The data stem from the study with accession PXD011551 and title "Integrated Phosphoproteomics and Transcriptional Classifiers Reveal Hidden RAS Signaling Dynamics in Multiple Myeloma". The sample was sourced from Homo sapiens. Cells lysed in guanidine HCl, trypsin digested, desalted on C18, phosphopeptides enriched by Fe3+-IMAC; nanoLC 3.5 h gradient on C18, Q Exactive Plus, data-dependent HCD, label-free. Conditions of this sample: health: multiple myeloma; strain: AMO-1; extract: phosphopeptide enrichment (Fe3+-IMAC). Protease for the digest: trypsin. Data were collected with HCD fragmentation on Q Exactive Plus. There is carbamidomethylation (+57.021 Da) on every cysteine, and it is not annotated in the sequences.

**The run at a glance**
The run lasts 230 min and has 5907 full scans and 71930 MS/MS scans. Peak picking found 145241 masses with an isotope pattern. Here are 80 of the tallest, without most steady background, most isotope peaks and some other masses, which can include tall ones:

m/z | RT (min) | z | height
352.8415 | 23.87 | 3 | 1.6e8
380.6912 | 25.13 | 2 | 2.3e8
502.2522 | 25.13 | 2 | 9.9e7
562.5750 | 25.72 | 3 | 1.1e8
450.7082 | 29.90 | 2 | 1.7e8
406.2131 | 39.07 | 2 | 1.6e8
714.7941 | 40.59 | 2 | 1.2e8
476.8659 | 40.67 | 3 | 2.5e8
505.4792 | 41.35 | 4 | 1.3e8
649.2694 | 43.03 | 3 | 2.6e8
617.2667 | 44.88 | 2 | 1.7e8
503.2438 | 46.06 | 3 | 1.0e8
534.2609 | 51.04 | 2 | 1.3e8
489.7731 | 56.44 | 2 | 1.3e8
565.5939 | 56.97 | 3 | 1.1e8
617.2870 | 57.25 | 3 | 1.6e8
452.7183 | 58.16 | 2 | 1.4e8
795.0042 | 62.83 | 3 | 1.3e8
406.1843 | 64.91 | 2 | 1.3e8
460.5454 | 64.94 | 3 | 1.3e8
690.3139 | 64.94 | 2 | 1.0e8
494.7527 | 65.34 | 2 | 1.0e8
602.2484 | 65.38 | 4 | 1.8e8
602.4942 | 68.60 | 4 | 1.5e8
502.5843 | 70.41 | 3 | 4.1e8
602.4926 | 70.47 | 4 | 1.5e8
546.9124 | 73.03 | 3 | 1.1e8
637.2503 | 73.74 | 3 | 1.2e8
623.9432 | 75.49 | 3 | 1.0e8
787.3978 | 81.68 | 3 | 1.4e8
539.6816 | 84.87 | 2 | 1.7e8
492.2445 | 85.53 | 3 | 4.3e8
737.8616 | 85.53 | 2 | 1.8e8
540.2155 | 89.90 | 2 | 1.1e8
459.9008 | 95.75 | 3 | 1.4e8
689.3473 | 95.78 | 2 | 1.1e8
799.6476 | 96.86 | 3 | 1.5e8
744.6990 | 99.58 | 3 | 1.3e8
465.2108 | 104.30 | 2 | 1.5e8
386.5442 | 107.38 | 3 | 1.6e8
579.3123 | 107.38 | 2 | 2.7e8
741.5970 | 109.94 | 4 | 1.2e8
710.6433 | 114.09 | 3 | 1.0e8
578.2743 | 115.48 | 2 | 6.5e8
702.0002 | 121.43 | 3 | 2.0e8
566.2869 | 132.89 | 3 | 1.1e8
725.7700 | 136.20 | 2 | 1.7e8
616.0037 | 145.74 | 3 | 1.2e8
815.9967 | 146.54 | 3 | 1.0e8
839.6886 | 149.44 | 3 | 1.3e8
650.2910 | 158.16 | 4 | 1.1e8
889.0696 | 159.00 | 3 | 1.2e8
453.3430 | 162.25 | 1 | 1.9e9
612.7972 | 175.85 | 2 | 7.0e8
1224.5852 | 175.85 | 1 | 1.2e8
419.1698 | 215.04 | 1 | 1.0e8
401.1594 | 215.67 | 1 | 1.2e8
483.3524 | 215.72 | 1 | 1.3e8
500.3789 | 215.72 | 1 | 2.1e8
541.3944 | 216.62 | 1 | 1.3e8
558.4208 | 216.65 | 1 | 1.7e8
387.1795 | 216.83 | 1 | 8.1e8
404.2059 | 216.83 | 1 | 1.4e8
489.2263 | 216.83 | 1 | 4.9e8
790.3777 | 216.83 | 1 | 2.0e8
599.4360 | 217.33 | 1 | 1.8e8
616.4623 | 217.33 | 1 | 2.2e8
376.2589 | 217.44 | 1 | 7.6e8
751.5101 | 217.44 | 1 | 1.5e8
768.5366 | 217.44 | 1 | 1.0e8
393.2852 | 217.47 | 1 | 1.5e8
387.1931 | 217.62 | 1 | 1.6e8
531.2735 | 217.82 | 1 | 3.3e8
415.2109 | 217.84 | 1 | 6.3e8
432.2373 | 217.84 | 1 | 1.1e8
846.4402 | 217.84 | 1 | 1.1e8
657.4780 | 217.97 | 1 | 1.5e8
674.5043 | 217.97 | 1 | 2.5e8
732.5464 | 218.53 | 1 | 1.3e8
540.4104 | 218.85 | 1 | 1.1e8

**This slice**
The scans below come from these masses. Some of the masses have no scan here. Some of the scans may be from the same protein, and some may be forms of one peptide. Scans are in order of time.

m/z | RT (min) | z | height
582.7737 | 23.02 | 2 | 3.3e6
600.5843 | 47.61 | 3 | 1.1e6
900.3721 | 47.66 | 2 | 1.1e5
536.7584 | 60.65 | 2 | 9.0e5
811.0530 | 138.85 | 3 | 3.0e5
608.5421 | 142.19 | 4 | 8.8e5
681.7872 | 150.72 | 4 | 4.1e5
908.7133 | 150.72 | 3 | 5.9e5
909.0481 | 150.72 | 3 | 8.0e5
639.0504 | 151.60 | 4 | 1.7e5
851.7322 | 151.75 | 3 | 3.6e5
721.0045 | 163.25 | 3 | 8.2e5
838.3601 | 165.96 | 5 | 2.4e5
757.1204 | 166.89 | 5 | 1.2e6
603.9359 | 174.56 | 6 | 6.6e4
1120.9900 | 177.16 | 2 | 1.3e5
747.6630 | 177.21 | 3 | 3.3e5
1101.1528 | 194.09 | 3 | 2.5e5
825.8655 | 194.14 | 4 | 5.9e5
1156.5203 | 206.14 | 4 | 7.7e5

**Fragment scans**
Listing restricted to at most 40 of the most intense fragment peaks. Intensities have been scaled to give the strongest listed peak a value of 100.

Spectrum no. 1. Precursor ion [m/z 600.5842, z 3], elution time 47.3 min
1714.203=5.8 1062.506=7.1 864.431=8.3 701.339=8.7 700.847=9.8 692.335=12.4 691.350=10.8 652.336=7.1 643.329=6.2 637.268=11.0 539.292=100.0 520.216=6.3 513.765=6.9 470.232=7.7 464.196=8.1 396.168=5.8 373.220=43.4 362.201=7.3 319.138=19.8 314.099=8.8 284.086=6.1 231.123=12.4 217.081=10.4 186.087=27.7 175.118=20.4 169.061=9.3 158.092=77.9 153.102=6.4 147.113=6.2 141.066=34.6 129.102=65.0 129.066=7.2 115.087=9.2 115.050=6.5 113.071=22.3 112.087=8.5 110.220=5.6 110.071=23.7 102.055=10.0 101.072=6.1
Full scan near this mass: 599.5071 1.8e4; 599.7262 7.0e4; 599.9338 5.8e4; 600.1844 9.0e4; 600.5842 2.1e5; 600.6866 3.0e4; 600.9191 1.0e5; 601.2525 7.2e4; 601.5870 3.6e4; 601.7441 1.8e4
Proposed peptide: NADS(+79.97)EIKHSTPS(+79.97)PTR
Confidence in the match: leaning
Close rivals: NADSEIKHST(+79.97)PS(+79.97)PTR (doubtful); NADSEIKHS(+79.97)TPS(+79.97)PTR (doubtful)
The fragments leave the site open.
Source protein: E3 SUMO-protein ligase RanBP2 (RANBP2, P49792)
What each peak is (first sequence):
102.055	immonium E
110.071	immonium H
112.087	immonium R-NH3
158.092	a2
169.061	b2-NH3
175.118	y1
186.087	b2
284.086	b3-NH3
319.138	y5++
373.220	y3
539.292	y5-H3PO4
637.268	y5
864.431	y8-H3PO4

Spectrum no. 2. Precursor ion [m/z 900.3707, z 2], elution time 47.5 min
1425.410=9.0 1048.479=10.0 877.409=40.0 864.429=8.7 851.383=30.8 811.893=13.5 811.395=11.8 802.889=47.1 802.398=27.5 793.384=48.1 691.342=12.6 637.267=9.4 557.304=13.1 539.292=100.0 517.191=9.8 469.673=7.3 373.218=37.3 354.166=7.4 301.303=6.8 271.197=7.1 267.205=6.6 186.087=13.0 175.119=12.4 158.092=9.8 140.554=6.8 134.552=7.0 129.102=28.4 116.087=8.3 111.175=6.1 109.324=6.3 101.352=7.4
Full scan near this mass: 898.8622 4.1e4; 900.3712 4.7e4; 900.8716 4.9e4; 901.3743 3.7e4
Proposed peptide: NADSEIKHST(+79.97)PS(+79.97)PTR
Confidence in the match: doubtful
Close rivals: NADS(+79.97)EIKHSTPS(+79.97)PTR (doubtful); NADS(+79.97)EIKHST(+79.97)PSPTR (doubtful); NADSEIKHS(+79.97)TPS(+79.97)PTR (doubtful)
The fragments leave the site open.
Source protein: E3 SUMO-protein ligase RanBP2 (RANBP2, P49792), if the peptide is right
What each peak is (first sequence):
158.092	a2
175.119	y1
186.087	b2
373.218	y3
517.191	b5
539.292	y5-H3PO4
637.267	y5
851.383	parent-H3PO4++
877.409	b8-H2O

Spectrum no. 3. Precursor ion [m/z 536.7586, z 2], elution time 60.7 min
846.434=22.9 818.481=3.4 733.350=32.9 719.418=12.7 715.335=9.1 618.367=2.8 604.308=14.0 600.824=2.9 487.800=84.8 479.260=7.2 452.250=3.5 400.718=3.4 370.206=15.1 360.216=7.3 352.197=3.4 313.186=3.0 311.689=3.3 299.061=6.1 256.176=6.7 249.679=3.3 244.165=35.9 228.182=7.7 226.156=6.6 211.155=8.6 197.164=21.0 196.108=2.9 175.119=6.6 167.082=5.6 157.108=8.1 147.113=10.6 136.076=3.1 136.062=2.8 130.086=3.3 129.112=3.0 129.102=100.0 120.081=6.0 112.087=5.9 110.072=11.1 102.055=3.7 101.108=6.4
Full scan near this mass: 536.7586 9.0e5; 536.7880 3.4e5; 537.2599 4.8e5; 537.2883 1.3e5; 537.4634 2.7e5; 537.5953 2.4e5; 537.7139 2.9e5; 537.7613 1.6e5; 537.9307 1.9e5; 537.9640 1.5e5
Proposed peptide: KIESFGS(+79.97)PK
Confidence in the match: confident
Source protein: E3 SUMO-protein ligase RanBP2 (RANBP2, P49792)
What each peak is:
101.108	a1
102.055	immonium E
120.081	immonium F
129.102	y1-H2O
130.086	y1-NH3
147.113	y1
226.156	y2-H2O
244.165	y2
313.186	y3-H3PO4
370.206	y4-H3PO4
604.308	y6-H3PO4
733.350	y7-H3PO4
846.434	y8-H3PO4

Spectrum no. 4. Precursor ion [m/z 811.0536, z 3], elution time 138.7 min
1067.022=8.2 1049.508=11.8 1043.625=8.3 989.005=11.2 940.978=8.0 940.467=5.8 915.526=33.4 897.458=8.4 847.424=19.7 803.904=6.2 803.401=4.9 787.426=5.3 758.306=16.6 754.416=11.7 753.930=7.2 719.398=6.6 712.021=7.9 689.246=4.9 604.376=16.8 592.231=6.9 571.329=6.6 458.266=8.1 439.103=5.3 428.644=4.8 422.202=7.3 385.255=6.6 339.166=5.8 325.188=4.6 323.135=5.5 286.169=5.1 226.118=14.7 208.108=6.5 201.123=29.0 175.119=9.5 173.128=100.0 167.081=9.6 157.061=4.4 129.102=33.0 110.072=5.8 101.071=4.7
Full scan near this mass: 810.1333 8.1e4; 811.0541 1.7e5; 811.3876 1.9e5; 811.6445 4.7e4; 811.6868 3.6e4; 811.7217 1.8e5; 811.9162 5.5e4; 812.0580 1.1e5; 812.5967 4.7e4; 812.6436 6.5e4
Proposed peptide: SISS(+79.97)PSVSSETMDKPVDLSTRK
Confidence in the match: leaning
Close rivals: SIS(+79.97)SPSVSSETMDKPVDLSTRK (doubtful)
The fragments leave the site open.
Source protein: E3 SUMO-protein ligase RanBP2 (RANBP2, P49792)
What each peak is (first sequence):
129.102	y1-H2O
173.128	a2
201.123	b2
458.266	y8++
604.376	y5
719.398	y6
803.904	y14++
847.424	y15++
915.526	y8
940.467	y17++
989.005	y18++
1043.625	y9
1067.022	y20-H3PO4++

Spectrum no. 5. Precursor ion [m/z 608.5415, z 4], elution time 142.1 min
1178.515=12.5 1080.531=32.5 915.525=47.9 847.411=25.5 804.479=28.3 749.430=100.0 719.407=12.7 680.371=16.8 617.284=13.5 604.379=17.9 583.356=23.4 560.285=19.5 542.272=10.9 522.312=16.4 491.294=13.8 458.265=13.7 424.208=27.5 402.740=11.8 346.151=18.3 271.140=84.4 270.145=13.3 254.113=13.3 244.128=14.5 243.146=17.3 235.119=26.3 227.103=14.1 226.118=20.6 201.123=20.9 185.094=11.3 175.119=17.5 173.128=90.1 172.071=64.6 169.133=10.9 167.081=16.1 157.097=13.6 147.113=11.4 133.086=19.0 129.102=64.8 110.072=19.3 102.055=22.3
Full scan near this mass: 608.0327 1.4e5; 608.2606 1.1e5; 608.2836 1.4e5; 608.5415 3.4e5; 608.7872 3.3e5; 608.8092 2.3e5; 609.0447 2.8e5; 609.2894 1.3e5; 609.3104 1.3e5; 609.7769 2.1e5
Proposed peptide: SISS(+79.97)PSVSSETMDKPVDLSTRK
Confidence in the match: doubtful
Close rivals: SIS(+79.97)SPSVSSETMDKPVDLSTRK (doubtful); SISSPS(+79.97)VSSETMDKPVDLSTRK (doubtful)
The fragments leave the site open.
Source protein: E3 SUMO-protein ligase RanBP2 (RANBP2, P49792), if the peptide is right
What each peak is (first sequence):
102.055	immonium E
129.102	y1-H2O
147.113	y1
173.128	a2
201.123	b2
270.145	b3-H2O
458.265	y8++
491.294	y4
522.312	y9++
604.379	y5
719.407	y6
915.525	y8

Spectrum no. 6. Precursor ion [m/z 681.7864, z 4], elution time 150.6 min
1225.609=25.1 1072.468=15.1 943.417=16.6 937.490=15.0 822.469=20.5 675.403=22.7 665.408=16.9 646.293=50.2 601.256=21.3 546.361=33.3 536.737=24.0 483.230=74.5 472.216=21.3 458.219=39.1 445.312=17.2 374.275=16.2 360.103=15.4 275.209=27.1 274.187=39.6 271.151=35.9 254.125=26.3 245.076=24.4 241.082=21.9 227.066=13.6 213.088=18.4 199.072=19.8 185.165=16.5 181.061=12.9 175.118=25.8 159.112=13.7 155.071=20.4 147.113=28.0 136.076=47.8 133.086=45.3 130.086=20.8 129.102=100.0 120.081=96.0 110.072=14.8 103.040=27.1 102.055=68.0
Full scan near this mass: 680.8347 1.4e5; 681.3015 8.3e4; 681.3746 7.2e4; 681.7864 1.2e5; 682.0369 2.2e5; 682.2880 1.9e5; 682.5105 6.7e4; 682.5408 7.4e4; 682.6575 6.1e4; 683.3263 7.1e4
Proposed peptide: NRPDYVS(+79.97)EEEEDDEDFETAVKK
Confidence in the match: confident
Source protein: E3 SUMO-protein ligase RanBP2 (RANBP2, P49792)
What each peak is:
102.055	immonium E
120.081	immonium F
129.102	y1-H2O
130.086	y1-NH3
136.076	immonium Y
147.113	y1
213.088	int(PD)
227.066	int(ED-H2O)
245.076	int(ED)
254.125	b2-NH3
271.151	b2
275.209	y2
360.103	int(EDD)
374.275	y3
445.312	y4
472.216	b8-H3PO4++
483.230	b4
536.737	b9-H3PO4++
546.361	y5
601.256	b10-H3PO4++
646.293	b5
675.403	y6
822.469	y7
937.490	y8
943.417	b8-H3PO4
1072.468	b9-H3PO4

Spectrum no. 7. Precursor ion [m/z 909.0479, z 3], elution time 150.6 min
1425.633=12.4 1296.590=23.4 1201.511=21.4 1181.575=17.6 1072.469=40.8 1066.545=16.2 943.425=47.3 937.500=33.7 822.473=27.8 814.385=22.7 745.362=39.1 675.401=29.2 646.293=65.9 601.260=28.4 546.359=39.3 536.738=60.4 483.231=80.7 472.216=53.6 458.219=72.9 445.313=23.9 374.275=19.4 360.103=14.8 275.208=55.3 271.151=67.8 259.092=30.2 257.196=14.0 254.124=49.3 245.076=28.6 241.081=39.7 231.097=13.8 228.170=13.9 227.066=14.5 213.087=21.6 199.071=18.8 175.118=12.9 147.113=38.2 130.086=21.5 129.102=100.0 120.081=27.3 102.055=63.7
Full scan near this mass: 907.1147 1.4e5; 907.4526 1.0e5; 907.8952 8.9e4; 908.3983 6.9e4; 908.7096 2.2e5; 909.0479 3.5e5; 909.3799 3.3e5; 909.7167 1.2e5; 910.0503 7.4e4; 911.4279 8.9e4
Proposed peptide: NRPDYVS(+79.97)EEEEDDEDFETAVKK isolated at M+1
Confidence in the match: confident
Source protein: E3 SUMO-protein ligase RanBP2 (RANBP2, P49792)
What each peak is:
102.055	immonium E
120.081	immonium F
129.102	y1-H2O
130.086	y1-NH3
147.113	y1
213.087	int(PD)
227.066	int(ED-H2O)
228.170	int(VK)
231.097	int(ET)
241.081	int(EE-H2O)
245.076	int(ED)
254.124	b2-NH3
257.196	y2-H2O
259.092	int(EE)
271.151	b2
275.208	y2
360.103	int(EDD)
374.275	y3
445.313	y4
472.216	b8-H3PO4++
483.231	b4
536.738	b9-H3PO4++
546.359	y5
601.260	b10-H3PO4++
646.293	b5
675.401	y6
745.362	b6
814.385	b7-H3PO4
822.473	y7
937.500	y8
943.425	b8-H3PO4
1066.545	y9
1072.469	b9-H3PO4
1181.575	y10
1201.511	b10-H3PO4
1296.590	y11
1425.633	y12

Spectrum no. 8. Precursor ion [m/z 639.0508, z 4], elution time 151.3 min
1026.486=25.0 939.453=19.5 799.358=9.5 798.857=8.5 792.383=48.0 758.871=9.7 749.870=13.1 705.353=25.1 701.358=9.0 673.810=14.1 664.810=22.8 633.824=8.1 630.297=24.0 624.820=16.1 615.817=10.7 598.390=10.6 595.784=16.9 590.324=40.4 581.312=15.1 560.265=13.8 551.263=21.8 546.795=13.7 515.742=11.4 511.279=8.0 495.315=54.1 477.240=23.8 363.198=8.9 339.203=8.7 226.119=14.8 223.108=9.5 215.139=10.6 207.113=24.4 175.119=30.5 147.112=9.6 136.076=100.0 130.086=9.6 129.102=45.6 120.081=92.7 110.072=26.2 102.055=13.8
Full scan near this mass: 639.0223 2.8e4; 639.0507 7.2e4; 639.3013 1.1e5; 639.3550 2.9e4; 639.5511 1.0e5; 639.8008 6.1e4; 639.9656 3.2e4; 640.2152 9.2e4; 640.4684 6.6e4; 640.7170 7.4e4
Proposed peptide: RRLS(+79.97)PPSSSAASSYSFSDLNSTR
Confidence in the match: leaning
Close rivals: RRLSPPSS(+79.97)SAASSYSFSDLNSTR (doubtful); RRLSPPS(+79.97)SSAASSYSFSDLNSTR (doubtful)
The fragments leave the site open.
Source protein: Emerin (EMD, P50402)
What each peak is (first sequence):
120.081	immonium F
136.076	immonium Y
175.119	y1
363.198	y3
477.240	y4
495.315	b4-H3PO4
511.279	b10-H3PO4++
515.742	b9-H2O++
546.795	b11-H3PO4++
551.263	b10-H2O++
560.265	b10++
590.324	y5
595.784	b11++
630.297	b12-H2O++
633.824	b13-H3PO4++
673.810	b13-H2O++
705.353	y6
758.871	b15-H3PO4++
792.383	y7
798.857	b15-H2O++
799.358	b15-NH3++
939.453	y8
1026.486	y9

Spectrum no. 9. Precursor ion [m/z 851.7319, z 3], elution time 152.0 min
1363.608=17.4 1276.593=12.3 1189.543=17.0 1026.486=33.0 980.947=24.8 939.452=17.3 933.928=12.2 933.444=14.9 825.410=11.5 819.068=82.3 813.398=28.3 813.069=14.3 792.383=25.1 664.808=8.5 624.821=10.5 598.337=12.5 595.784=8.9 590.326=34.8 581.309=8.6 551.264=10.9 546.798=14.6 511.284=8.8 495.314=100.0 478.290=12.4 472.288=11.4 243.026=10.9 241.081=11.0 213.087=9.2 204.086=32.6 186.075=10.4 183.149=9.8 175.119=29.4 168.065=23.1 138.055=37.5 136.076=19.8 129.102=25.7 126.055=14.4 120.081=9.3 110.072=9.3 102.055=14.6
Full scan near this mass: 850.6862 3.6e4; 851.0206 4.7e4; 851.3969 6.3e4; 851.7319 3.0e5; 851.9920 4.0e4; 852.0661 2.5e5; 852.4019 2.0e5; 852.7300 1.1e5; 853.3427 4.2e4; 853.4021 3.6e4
Proposed peptide: RRLS(+79.97)PPSSSAASSYSFSDLNSTR
Confidence in the match: fairly confident
Source protein: Emerin (EMD, P50402)
What each peak is:
120.081	immonium F
136.076	immonium Y
175.119	y1
495.314	b4-H3PO4
511.284	b10-H3PO4++
546.798	b11-H3PO4++
551.264	b10-H2O++
590.326	y5
595.784	b11++
792.383	y7
819.068	parent-H3PO4+++
933.444	b18-H3PO4++
939.452	y8
980.947	y19++
1026.486	y9
1189.543	y10
1363.608	y12

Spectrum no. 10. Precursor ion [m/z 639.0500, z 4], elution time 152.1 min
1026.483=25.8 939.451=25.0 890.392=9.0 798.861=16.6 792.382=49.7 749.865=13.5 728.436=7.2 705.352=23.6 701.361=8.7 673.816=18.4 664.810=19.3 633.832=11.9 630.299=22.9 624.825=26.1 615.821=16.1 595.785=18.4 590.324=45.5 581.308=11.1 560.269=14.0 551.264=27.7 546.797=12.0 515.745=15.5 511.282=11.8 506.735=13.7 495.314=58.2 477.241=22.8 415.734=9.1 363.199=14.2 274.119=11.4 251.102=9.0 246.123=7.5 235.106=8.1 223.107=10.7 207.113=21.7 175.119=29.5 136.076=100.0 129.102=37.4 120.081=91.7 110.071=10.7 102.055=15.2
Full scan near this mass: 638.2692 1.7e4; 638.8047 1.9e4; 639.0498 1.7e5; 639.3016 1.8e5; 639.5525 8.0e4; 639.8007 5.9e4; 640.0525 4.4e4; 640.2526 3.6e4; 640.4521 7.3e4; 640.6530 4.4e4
The same neutral mass as scan 9, at another charge and at about the same time. Recurring here: that scan's b11++, y1, y5, y7, y8 and y9.
Proposed peptide: RRLS(+79.97)PPSSSAASSYSFSDLNSTR
Confidence in the match: leaning
Close rivals: RRLSPPSS(+79.97)SAASSYSFSDLNSTR (doubtful); RRLSPPS(+79.97)SSAASSYSFSDLNSTR (doubtful)
The fragments leave the site open.
Source protein: Emerin (EMD, P50402)
What each peak is (first sequence):
120.081	immonium F
136.076	immonium Y
175.119	y1
207.113	int(SF-CO)
223.107	int(SY-CO)
235.106	int(SF)
251.102	int(SY)
363.199	y3
477.241	y4
495.314	b4-H3PO4
511.282	b10-H3PO4++
515.745	b9-H2O++
546.797	b11-H3PO4++
551.264	b10-H2O++
560.269	b10++
590.324	y5
595.785	b11++
630.299	b12-H2O++
633.832	b13-H3PO4++
673.816	b13-H2O++
705.352	y6
792.382	y7
798.861	b15-H2O++
939.451	y8
1026.483	y9

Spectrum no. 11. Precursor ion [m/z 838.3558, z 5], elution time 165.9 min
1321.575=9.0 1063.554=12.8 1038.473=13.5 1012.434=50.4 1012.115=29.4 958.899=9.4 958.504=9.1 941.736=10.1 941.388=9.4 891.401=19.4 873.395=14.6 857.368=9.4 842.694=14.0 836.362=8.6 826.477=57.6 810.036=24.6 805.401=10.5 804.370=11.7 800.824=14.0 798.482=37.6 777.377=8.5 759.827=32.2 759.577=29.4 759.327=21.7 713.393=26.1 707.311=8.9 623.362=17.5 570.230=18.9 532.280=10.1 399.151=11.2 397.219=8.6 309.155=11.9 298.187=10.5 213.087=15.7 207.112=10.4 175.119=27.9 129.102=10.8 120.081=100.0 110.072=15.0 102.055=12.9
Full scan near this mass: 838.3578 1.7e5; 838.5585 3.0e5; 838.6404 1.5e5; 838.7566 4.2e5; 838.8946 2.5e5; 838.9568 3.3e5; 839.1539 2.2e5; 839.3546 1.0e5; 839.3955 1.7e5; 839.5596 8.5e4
Proposed peptide: AVRQS(+79.97)VTSFPDADAFHHQVHDDDLLS(+79.97)SSEEECKDR
Confidence in the match: doubtful
Close rivals: AVRQS(+79.97)VTSFPDADAFHHQVHDDDLLSSS(+79.97)EEECKDR (doubtful); AVRQS(+79.97)VTSFPDADAFHHQVHDDDLLSS(+79.97)SEEECKDR (doubtful)
The fragments leave the site open.
Source protein: Emerin (EMD, P50402), if the peptide is right
What each peak is (first sequence):
102.055	immonium E
110.072	immonium H
120.081	immonium F
175.119	y1
399.151	int(PDAD)
570.230	y9++
623.362	b6-H3PO4
707.311	y5
804.370	b7-H2O
836.362	y6
891.401	b8-H2O
958.504	b9-H3PO4
958.899	y16-H3PO4++
1038.473	b9-H2O
1321.575	b12-H2O

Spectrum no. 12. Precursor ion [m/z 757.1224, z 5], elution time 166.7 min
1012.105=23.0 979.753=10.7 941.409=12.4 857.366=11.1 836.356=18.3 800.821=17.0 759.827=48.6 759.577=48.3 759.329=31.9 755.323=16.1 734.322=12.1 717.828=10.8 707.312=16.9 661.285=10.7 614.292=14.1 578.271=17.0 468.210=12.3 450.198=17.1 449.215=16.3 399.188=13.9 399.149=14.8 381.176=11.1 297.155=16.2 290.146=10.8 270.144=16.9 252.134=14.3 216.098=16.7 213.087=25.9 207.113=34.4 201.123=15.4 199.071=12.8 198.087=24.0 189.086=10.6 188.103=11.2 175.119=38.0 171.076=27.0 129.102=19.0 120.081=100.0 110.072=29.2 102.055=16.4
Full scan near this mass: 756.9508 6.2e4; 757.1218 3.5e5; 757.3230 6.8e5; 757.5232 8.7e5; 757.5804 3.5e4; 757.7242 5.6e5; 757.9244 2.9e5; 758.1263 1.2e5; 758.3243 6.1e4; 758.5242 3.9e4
Proposed peptide: QSVTSFPDADAFHHQVHDDDLLS(+79.97)SSEEECKDR
Confidence in the match: doubtful
Close rivals: QSVTSFPDADAFHHQVHDDDLLSSS(+79.97)EEECKDR (doubtful); QSVTSFPDADAFHHQVHDDDLLSS(+79.97)SEEECKDR (doubtful)
The fragments leave the site open.
Source protein: Emerin (EMD, P50402)
What each peak is (first sequence):
102.055	immonium E
110.072	immonium H
120.081	immonium F
171.076	int(TS-H2O)
175.119	y1
188.103	a2
189.086	int(TS)
198.087	b2-H2O
199.071	b2-NH3
201.123	int(VT)
213.087	int(PD)
216.098	b2
290.146	y2
297.155	b3-H2O
399.149	int(PDAD)
399.188	b4-NH3
578.271	y4
661.285	y11-H3PO4++
707.312	y5
717.828	y12-H3PO4++
836.356	y6

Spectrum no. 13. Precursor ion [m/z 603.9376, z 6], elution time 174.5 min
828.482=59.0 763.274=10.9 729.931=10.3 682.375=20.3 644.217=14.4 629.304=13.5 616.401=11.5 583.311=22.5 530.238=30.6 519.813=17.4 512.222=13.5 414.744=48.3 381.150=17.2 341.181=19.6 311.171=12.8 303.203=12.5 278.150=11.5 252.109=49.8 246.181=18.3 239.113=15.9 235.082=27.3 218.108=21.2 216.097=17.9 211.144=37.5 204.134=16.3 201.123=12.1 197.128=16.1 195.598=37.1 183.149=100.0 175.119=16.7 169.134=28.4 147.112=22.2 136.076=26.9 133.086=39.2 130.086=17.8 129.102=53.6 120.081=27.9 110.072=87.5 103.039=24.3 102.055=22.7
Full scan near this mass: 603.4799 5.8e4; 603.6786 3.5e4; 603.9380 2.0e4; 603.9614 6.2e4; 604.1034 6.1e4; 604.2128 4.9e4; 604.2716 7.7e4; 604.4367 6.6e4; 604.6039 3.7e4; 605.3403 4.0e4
Proposed peptide: NHETDGGS(+79.97)AHGDDDDDGPHFEPVVPLPDKIEVK
Confidence in the match: doubtful
Close rivals: NHET(+79.97)DGGSAHGDDDDDGPHFEPVVPLPDKIEVK (doubtful)
The fragments leave the site open.
Source protein: E3 SUMO-protein ligase RanBP2 (RANBP2, P49792), if the peptide is right
What each peak is (first sequence):
102.055	immonium E
110.072	immonium H
120.081	immonium F
129.102	y1-H2O
130.086	y1-NH3
147.112	y1
235.082	b2-NH3
246.181	y2
252.109	b2
341.181	int(PDK)
381.150	b3
414.744	y7++
519.813	y9++
583.311	int(PDKIE)
616.401	y5
682.375	int(PDKIEV)
828.482	y7

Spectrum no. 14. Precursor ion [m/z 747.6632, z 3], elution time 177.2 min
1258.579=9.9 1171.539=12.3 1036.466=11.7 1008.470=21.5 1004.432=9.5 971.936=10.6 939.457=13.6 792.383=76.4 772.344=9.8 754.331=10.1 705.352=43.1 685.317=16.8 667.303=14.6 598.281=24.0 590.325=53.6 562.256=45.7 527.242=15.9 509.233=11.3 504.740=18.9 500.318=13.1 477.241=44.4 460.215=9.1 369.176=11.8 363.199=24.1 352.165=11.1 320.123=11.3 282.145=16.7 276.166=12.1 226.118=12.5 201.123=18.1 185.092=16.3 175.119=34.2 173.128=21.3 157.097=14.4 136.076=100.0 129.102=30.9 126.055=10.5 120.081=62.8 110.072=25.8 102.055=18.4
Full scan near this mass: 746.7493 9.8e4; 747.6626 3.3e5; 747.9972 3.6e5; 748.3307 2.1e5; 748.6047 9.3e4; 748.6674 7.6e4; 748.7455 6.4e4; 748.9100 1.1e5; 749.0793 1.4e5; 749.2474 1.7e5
Relative to scan 9, the neutral mass is about 312.21 Da lighter. Recurring here: that scan's y1, y5, y7 and y8.
Proposed peptide: LSPPSSSAASSYS(+79.97)FSDLNSTR
Confidence in the match: confident
Source protein: Emerin (EMD, P50402)
What each peak is:
120.081	immonium F
136.076	immonium Y
157.097	int(SP-CO)
173.128	a2
175.119	y1
185.092	int(SP)
201.123	b2
276.166	y2
282.145	int(SPP)
363.199	y3
369.176	int(SPPS)
460.215	y4-NH3
477.241	y4
504.740	y9-H3PO4++
527.242	int(PPSSSA)
590.325	y5
705.352	y6
792.383	y7
939.457	y8
971.936	y19-H3PO4++
1008.470	y9-H3PO4
1171.539	y10-H3PO4
1258.579	y11-H3PO4

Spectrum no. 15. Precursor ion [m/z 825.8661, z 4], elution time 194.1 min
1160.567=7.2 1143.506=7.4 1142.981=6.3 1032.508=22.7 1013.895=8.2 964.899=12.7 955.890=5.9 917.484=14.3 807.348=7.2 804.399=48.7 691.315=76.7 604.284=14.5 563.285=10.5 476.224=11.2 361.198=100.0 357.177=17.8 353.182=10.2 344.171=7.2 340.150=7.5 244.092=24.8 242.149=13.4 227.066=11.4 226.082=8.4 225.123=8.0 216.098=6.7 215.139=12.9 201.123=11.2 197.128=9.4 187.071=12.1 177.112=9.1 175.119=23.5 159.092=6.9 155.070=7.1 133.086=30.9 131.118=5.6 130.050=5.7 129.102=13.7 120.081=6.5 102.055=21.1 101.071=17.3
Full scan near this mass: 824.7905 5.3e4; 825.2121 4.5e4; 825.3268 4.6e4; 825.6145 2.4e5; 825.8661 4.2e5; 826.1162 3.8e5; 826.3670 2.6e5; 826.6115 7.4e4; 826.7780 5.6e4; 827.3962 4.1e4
Proposed peptide: ELQKKEEENADS(+79.97)DDEGELQDLLSQDWR isolated at M+1
Confidence in the match: fairly confident
Source protein: Zinc finger protein 830 (ZNF830, Q96NB3)
What each peak is:
101.071	immonium Q
102.055	a1
159.092	immonium W
175.119	y1
187.071	int(AD)
201.123	int(LS)
215.139	a2
216.098	int(SQ)
225.123	b2-H2O
226.082	int(EN-H2O)
242.149	int(LQ)
244.092	int(EN)
344.171	y2-NH3
353.182	b3-H2O
357.177	int(LQD)
361.198	y2
476.224	y3
604.284	y4
691.315	y5
804.399	y6
807.348	b14-H3PO4++
917.484	y7
964.899	b17-H3PO4++
1013.895	b17++
1032.508	y8
1142.981	b20-H3PO4++
1160.567	y9

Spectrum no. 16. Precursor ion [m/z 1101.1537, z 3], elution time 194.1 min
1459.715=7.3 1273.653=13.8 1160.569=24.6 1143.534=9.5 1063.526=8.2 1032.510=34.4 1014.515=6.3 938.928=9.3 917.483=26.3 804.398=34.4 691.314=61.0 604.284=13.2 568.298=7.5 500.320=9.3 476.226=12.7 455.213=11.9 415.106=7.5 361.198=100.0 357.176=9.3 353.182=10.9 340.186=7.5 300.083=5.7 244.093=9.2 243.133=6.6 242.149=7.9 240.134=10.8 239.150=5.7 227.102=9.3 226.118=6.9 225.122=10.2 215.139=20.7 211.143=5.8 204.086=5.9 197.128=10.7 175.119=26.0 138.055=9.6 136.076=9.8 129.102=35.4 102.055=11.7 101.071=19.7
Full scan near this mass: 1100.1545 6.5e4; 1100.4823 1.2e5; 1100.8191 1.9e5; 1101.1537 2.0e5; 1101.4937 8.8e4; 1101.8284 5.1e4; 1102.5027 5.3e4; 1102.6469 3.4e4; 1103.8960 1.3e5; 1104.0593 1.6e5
Proposed peptide: ELQKKEEENADS(+79.97)DDEGELQDLLSQDWR isolated at M+2
Confidence in the match: fairly confident
Source protein: Zinc finger protein 830 (ZNF830, Q96NB3)
What each peak is:
101.071	immonium Q
102.055	a1
175.119	y1
215.139	a2
225.122	b2-H2O
242.149	int(LQ)
243.133	b2
244.093	int(EN)
353.182	b3-H2O
357.176	int(LQD)
361.198	y2
476.226	y3
604.284	y4
691.314	y5
804.398	y6
917.483	y7
1014.515	b8
1032.510	y8
1143.534	y9-NH3
1160.569	y9
1273.653	y10
1459.715	y12

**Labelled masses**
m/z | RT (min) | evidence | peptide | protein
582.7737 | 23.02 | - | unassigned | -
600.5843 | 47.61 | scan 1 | NADS(+79.97)EIKHSTPS(+79.97)PTR (site uncertain) | RANBP2
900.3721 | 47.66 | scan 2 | NADSEIKHST(+79.97)PS(+79.97)PTR (only a guess) | RANBP2, if the peptide is right
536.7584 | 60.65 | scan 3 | KIESFGS(+79.97)PK | RANBP2
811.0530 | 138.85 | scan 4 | SISS(+79.97)PSVSSETMDKPVDLSTRK (site uncertain) | RANBP2
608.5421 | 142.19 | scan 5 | SISS(+79.97)PSVSSETMDKPVDLSTRK (only a guess) | RANBP2, if the peptide is right
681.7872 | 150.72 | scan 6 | NRPDYVS(+79.97)EEEEDDEDFETAVKK | RANBP2
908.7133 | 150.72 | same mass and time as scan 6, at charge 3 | NRPDYVS(+79.97)EEEEDDEDFETAVKK | RANBP2
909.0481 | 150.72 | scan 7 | NRPDYVS(+79.97)EEEEDDEDFETAVKK isolated at M+1 | RANBP2
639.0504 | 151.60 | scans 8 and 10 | RRLS(+79.97)PPSSSAASSYSFSDLNSTR (site uncertain) | EMD
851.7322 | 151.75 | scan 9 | RRLS(+79.97)PPSSSAASSYSFSDLNSTR | EMD
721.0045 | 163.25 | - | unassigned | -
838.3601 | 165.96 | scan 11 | AVRQS(+79.97)VTSFPDADAFHHQVHDDDLLS(+79.97)SSEEECKDR (only a guess) | EMD, if the peptide is right
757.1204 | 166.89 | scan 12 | QSVTSFPDADAFHHQVHDDDLLS(+79.97)SSEEECKDR (site uncertain) | EMD
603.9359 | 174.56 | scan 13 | NHETDGGS(+79.97)AHGDDDDDGPHFEPVVPLPDKIEVK (only a guess) | RANBP2, if the peptide is right
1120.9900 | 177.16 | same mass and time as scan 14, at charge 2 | LSPPSSSAASSYS(+79.97)FSDLNSTR | EMD
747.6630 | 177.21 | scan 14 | LSPPSSSAASSYS(+79.97)FSDLNSTR | EMD
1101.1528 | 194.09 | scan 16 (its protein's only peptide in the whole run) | ELQKKEEENADS(+79.97)DDEGELQDLLSQDWR isolated at M+2 | ZNF830 (rests on one peptide)
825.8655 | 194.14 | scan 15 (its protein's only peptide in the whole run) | ELQKKEEENADS(+79.97)DDEGELQDLLSQDWR isolated at M+1 | ZNF830 (rests on one peptide)
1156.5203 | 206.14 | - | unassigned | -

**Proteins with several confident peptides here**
- Scans 1, 3, 4, 6 and 7: 4 peptides of E3 SUMO-protein ligase RanBP2 (RANBP2, P49792). These scans cover residues 770-784, 2662-2683, 2802-2823 and 3201-3209 of its 3224 residues. Scans 2, 5 and 13 may belong here too.
- Scans 8, 9, 10, 12 and 14: 3 peptides of Emerin (EMD, P50402). These scans cover residues 46-68 and 119-150 of its 254 residues. Scan 11 may belong here too.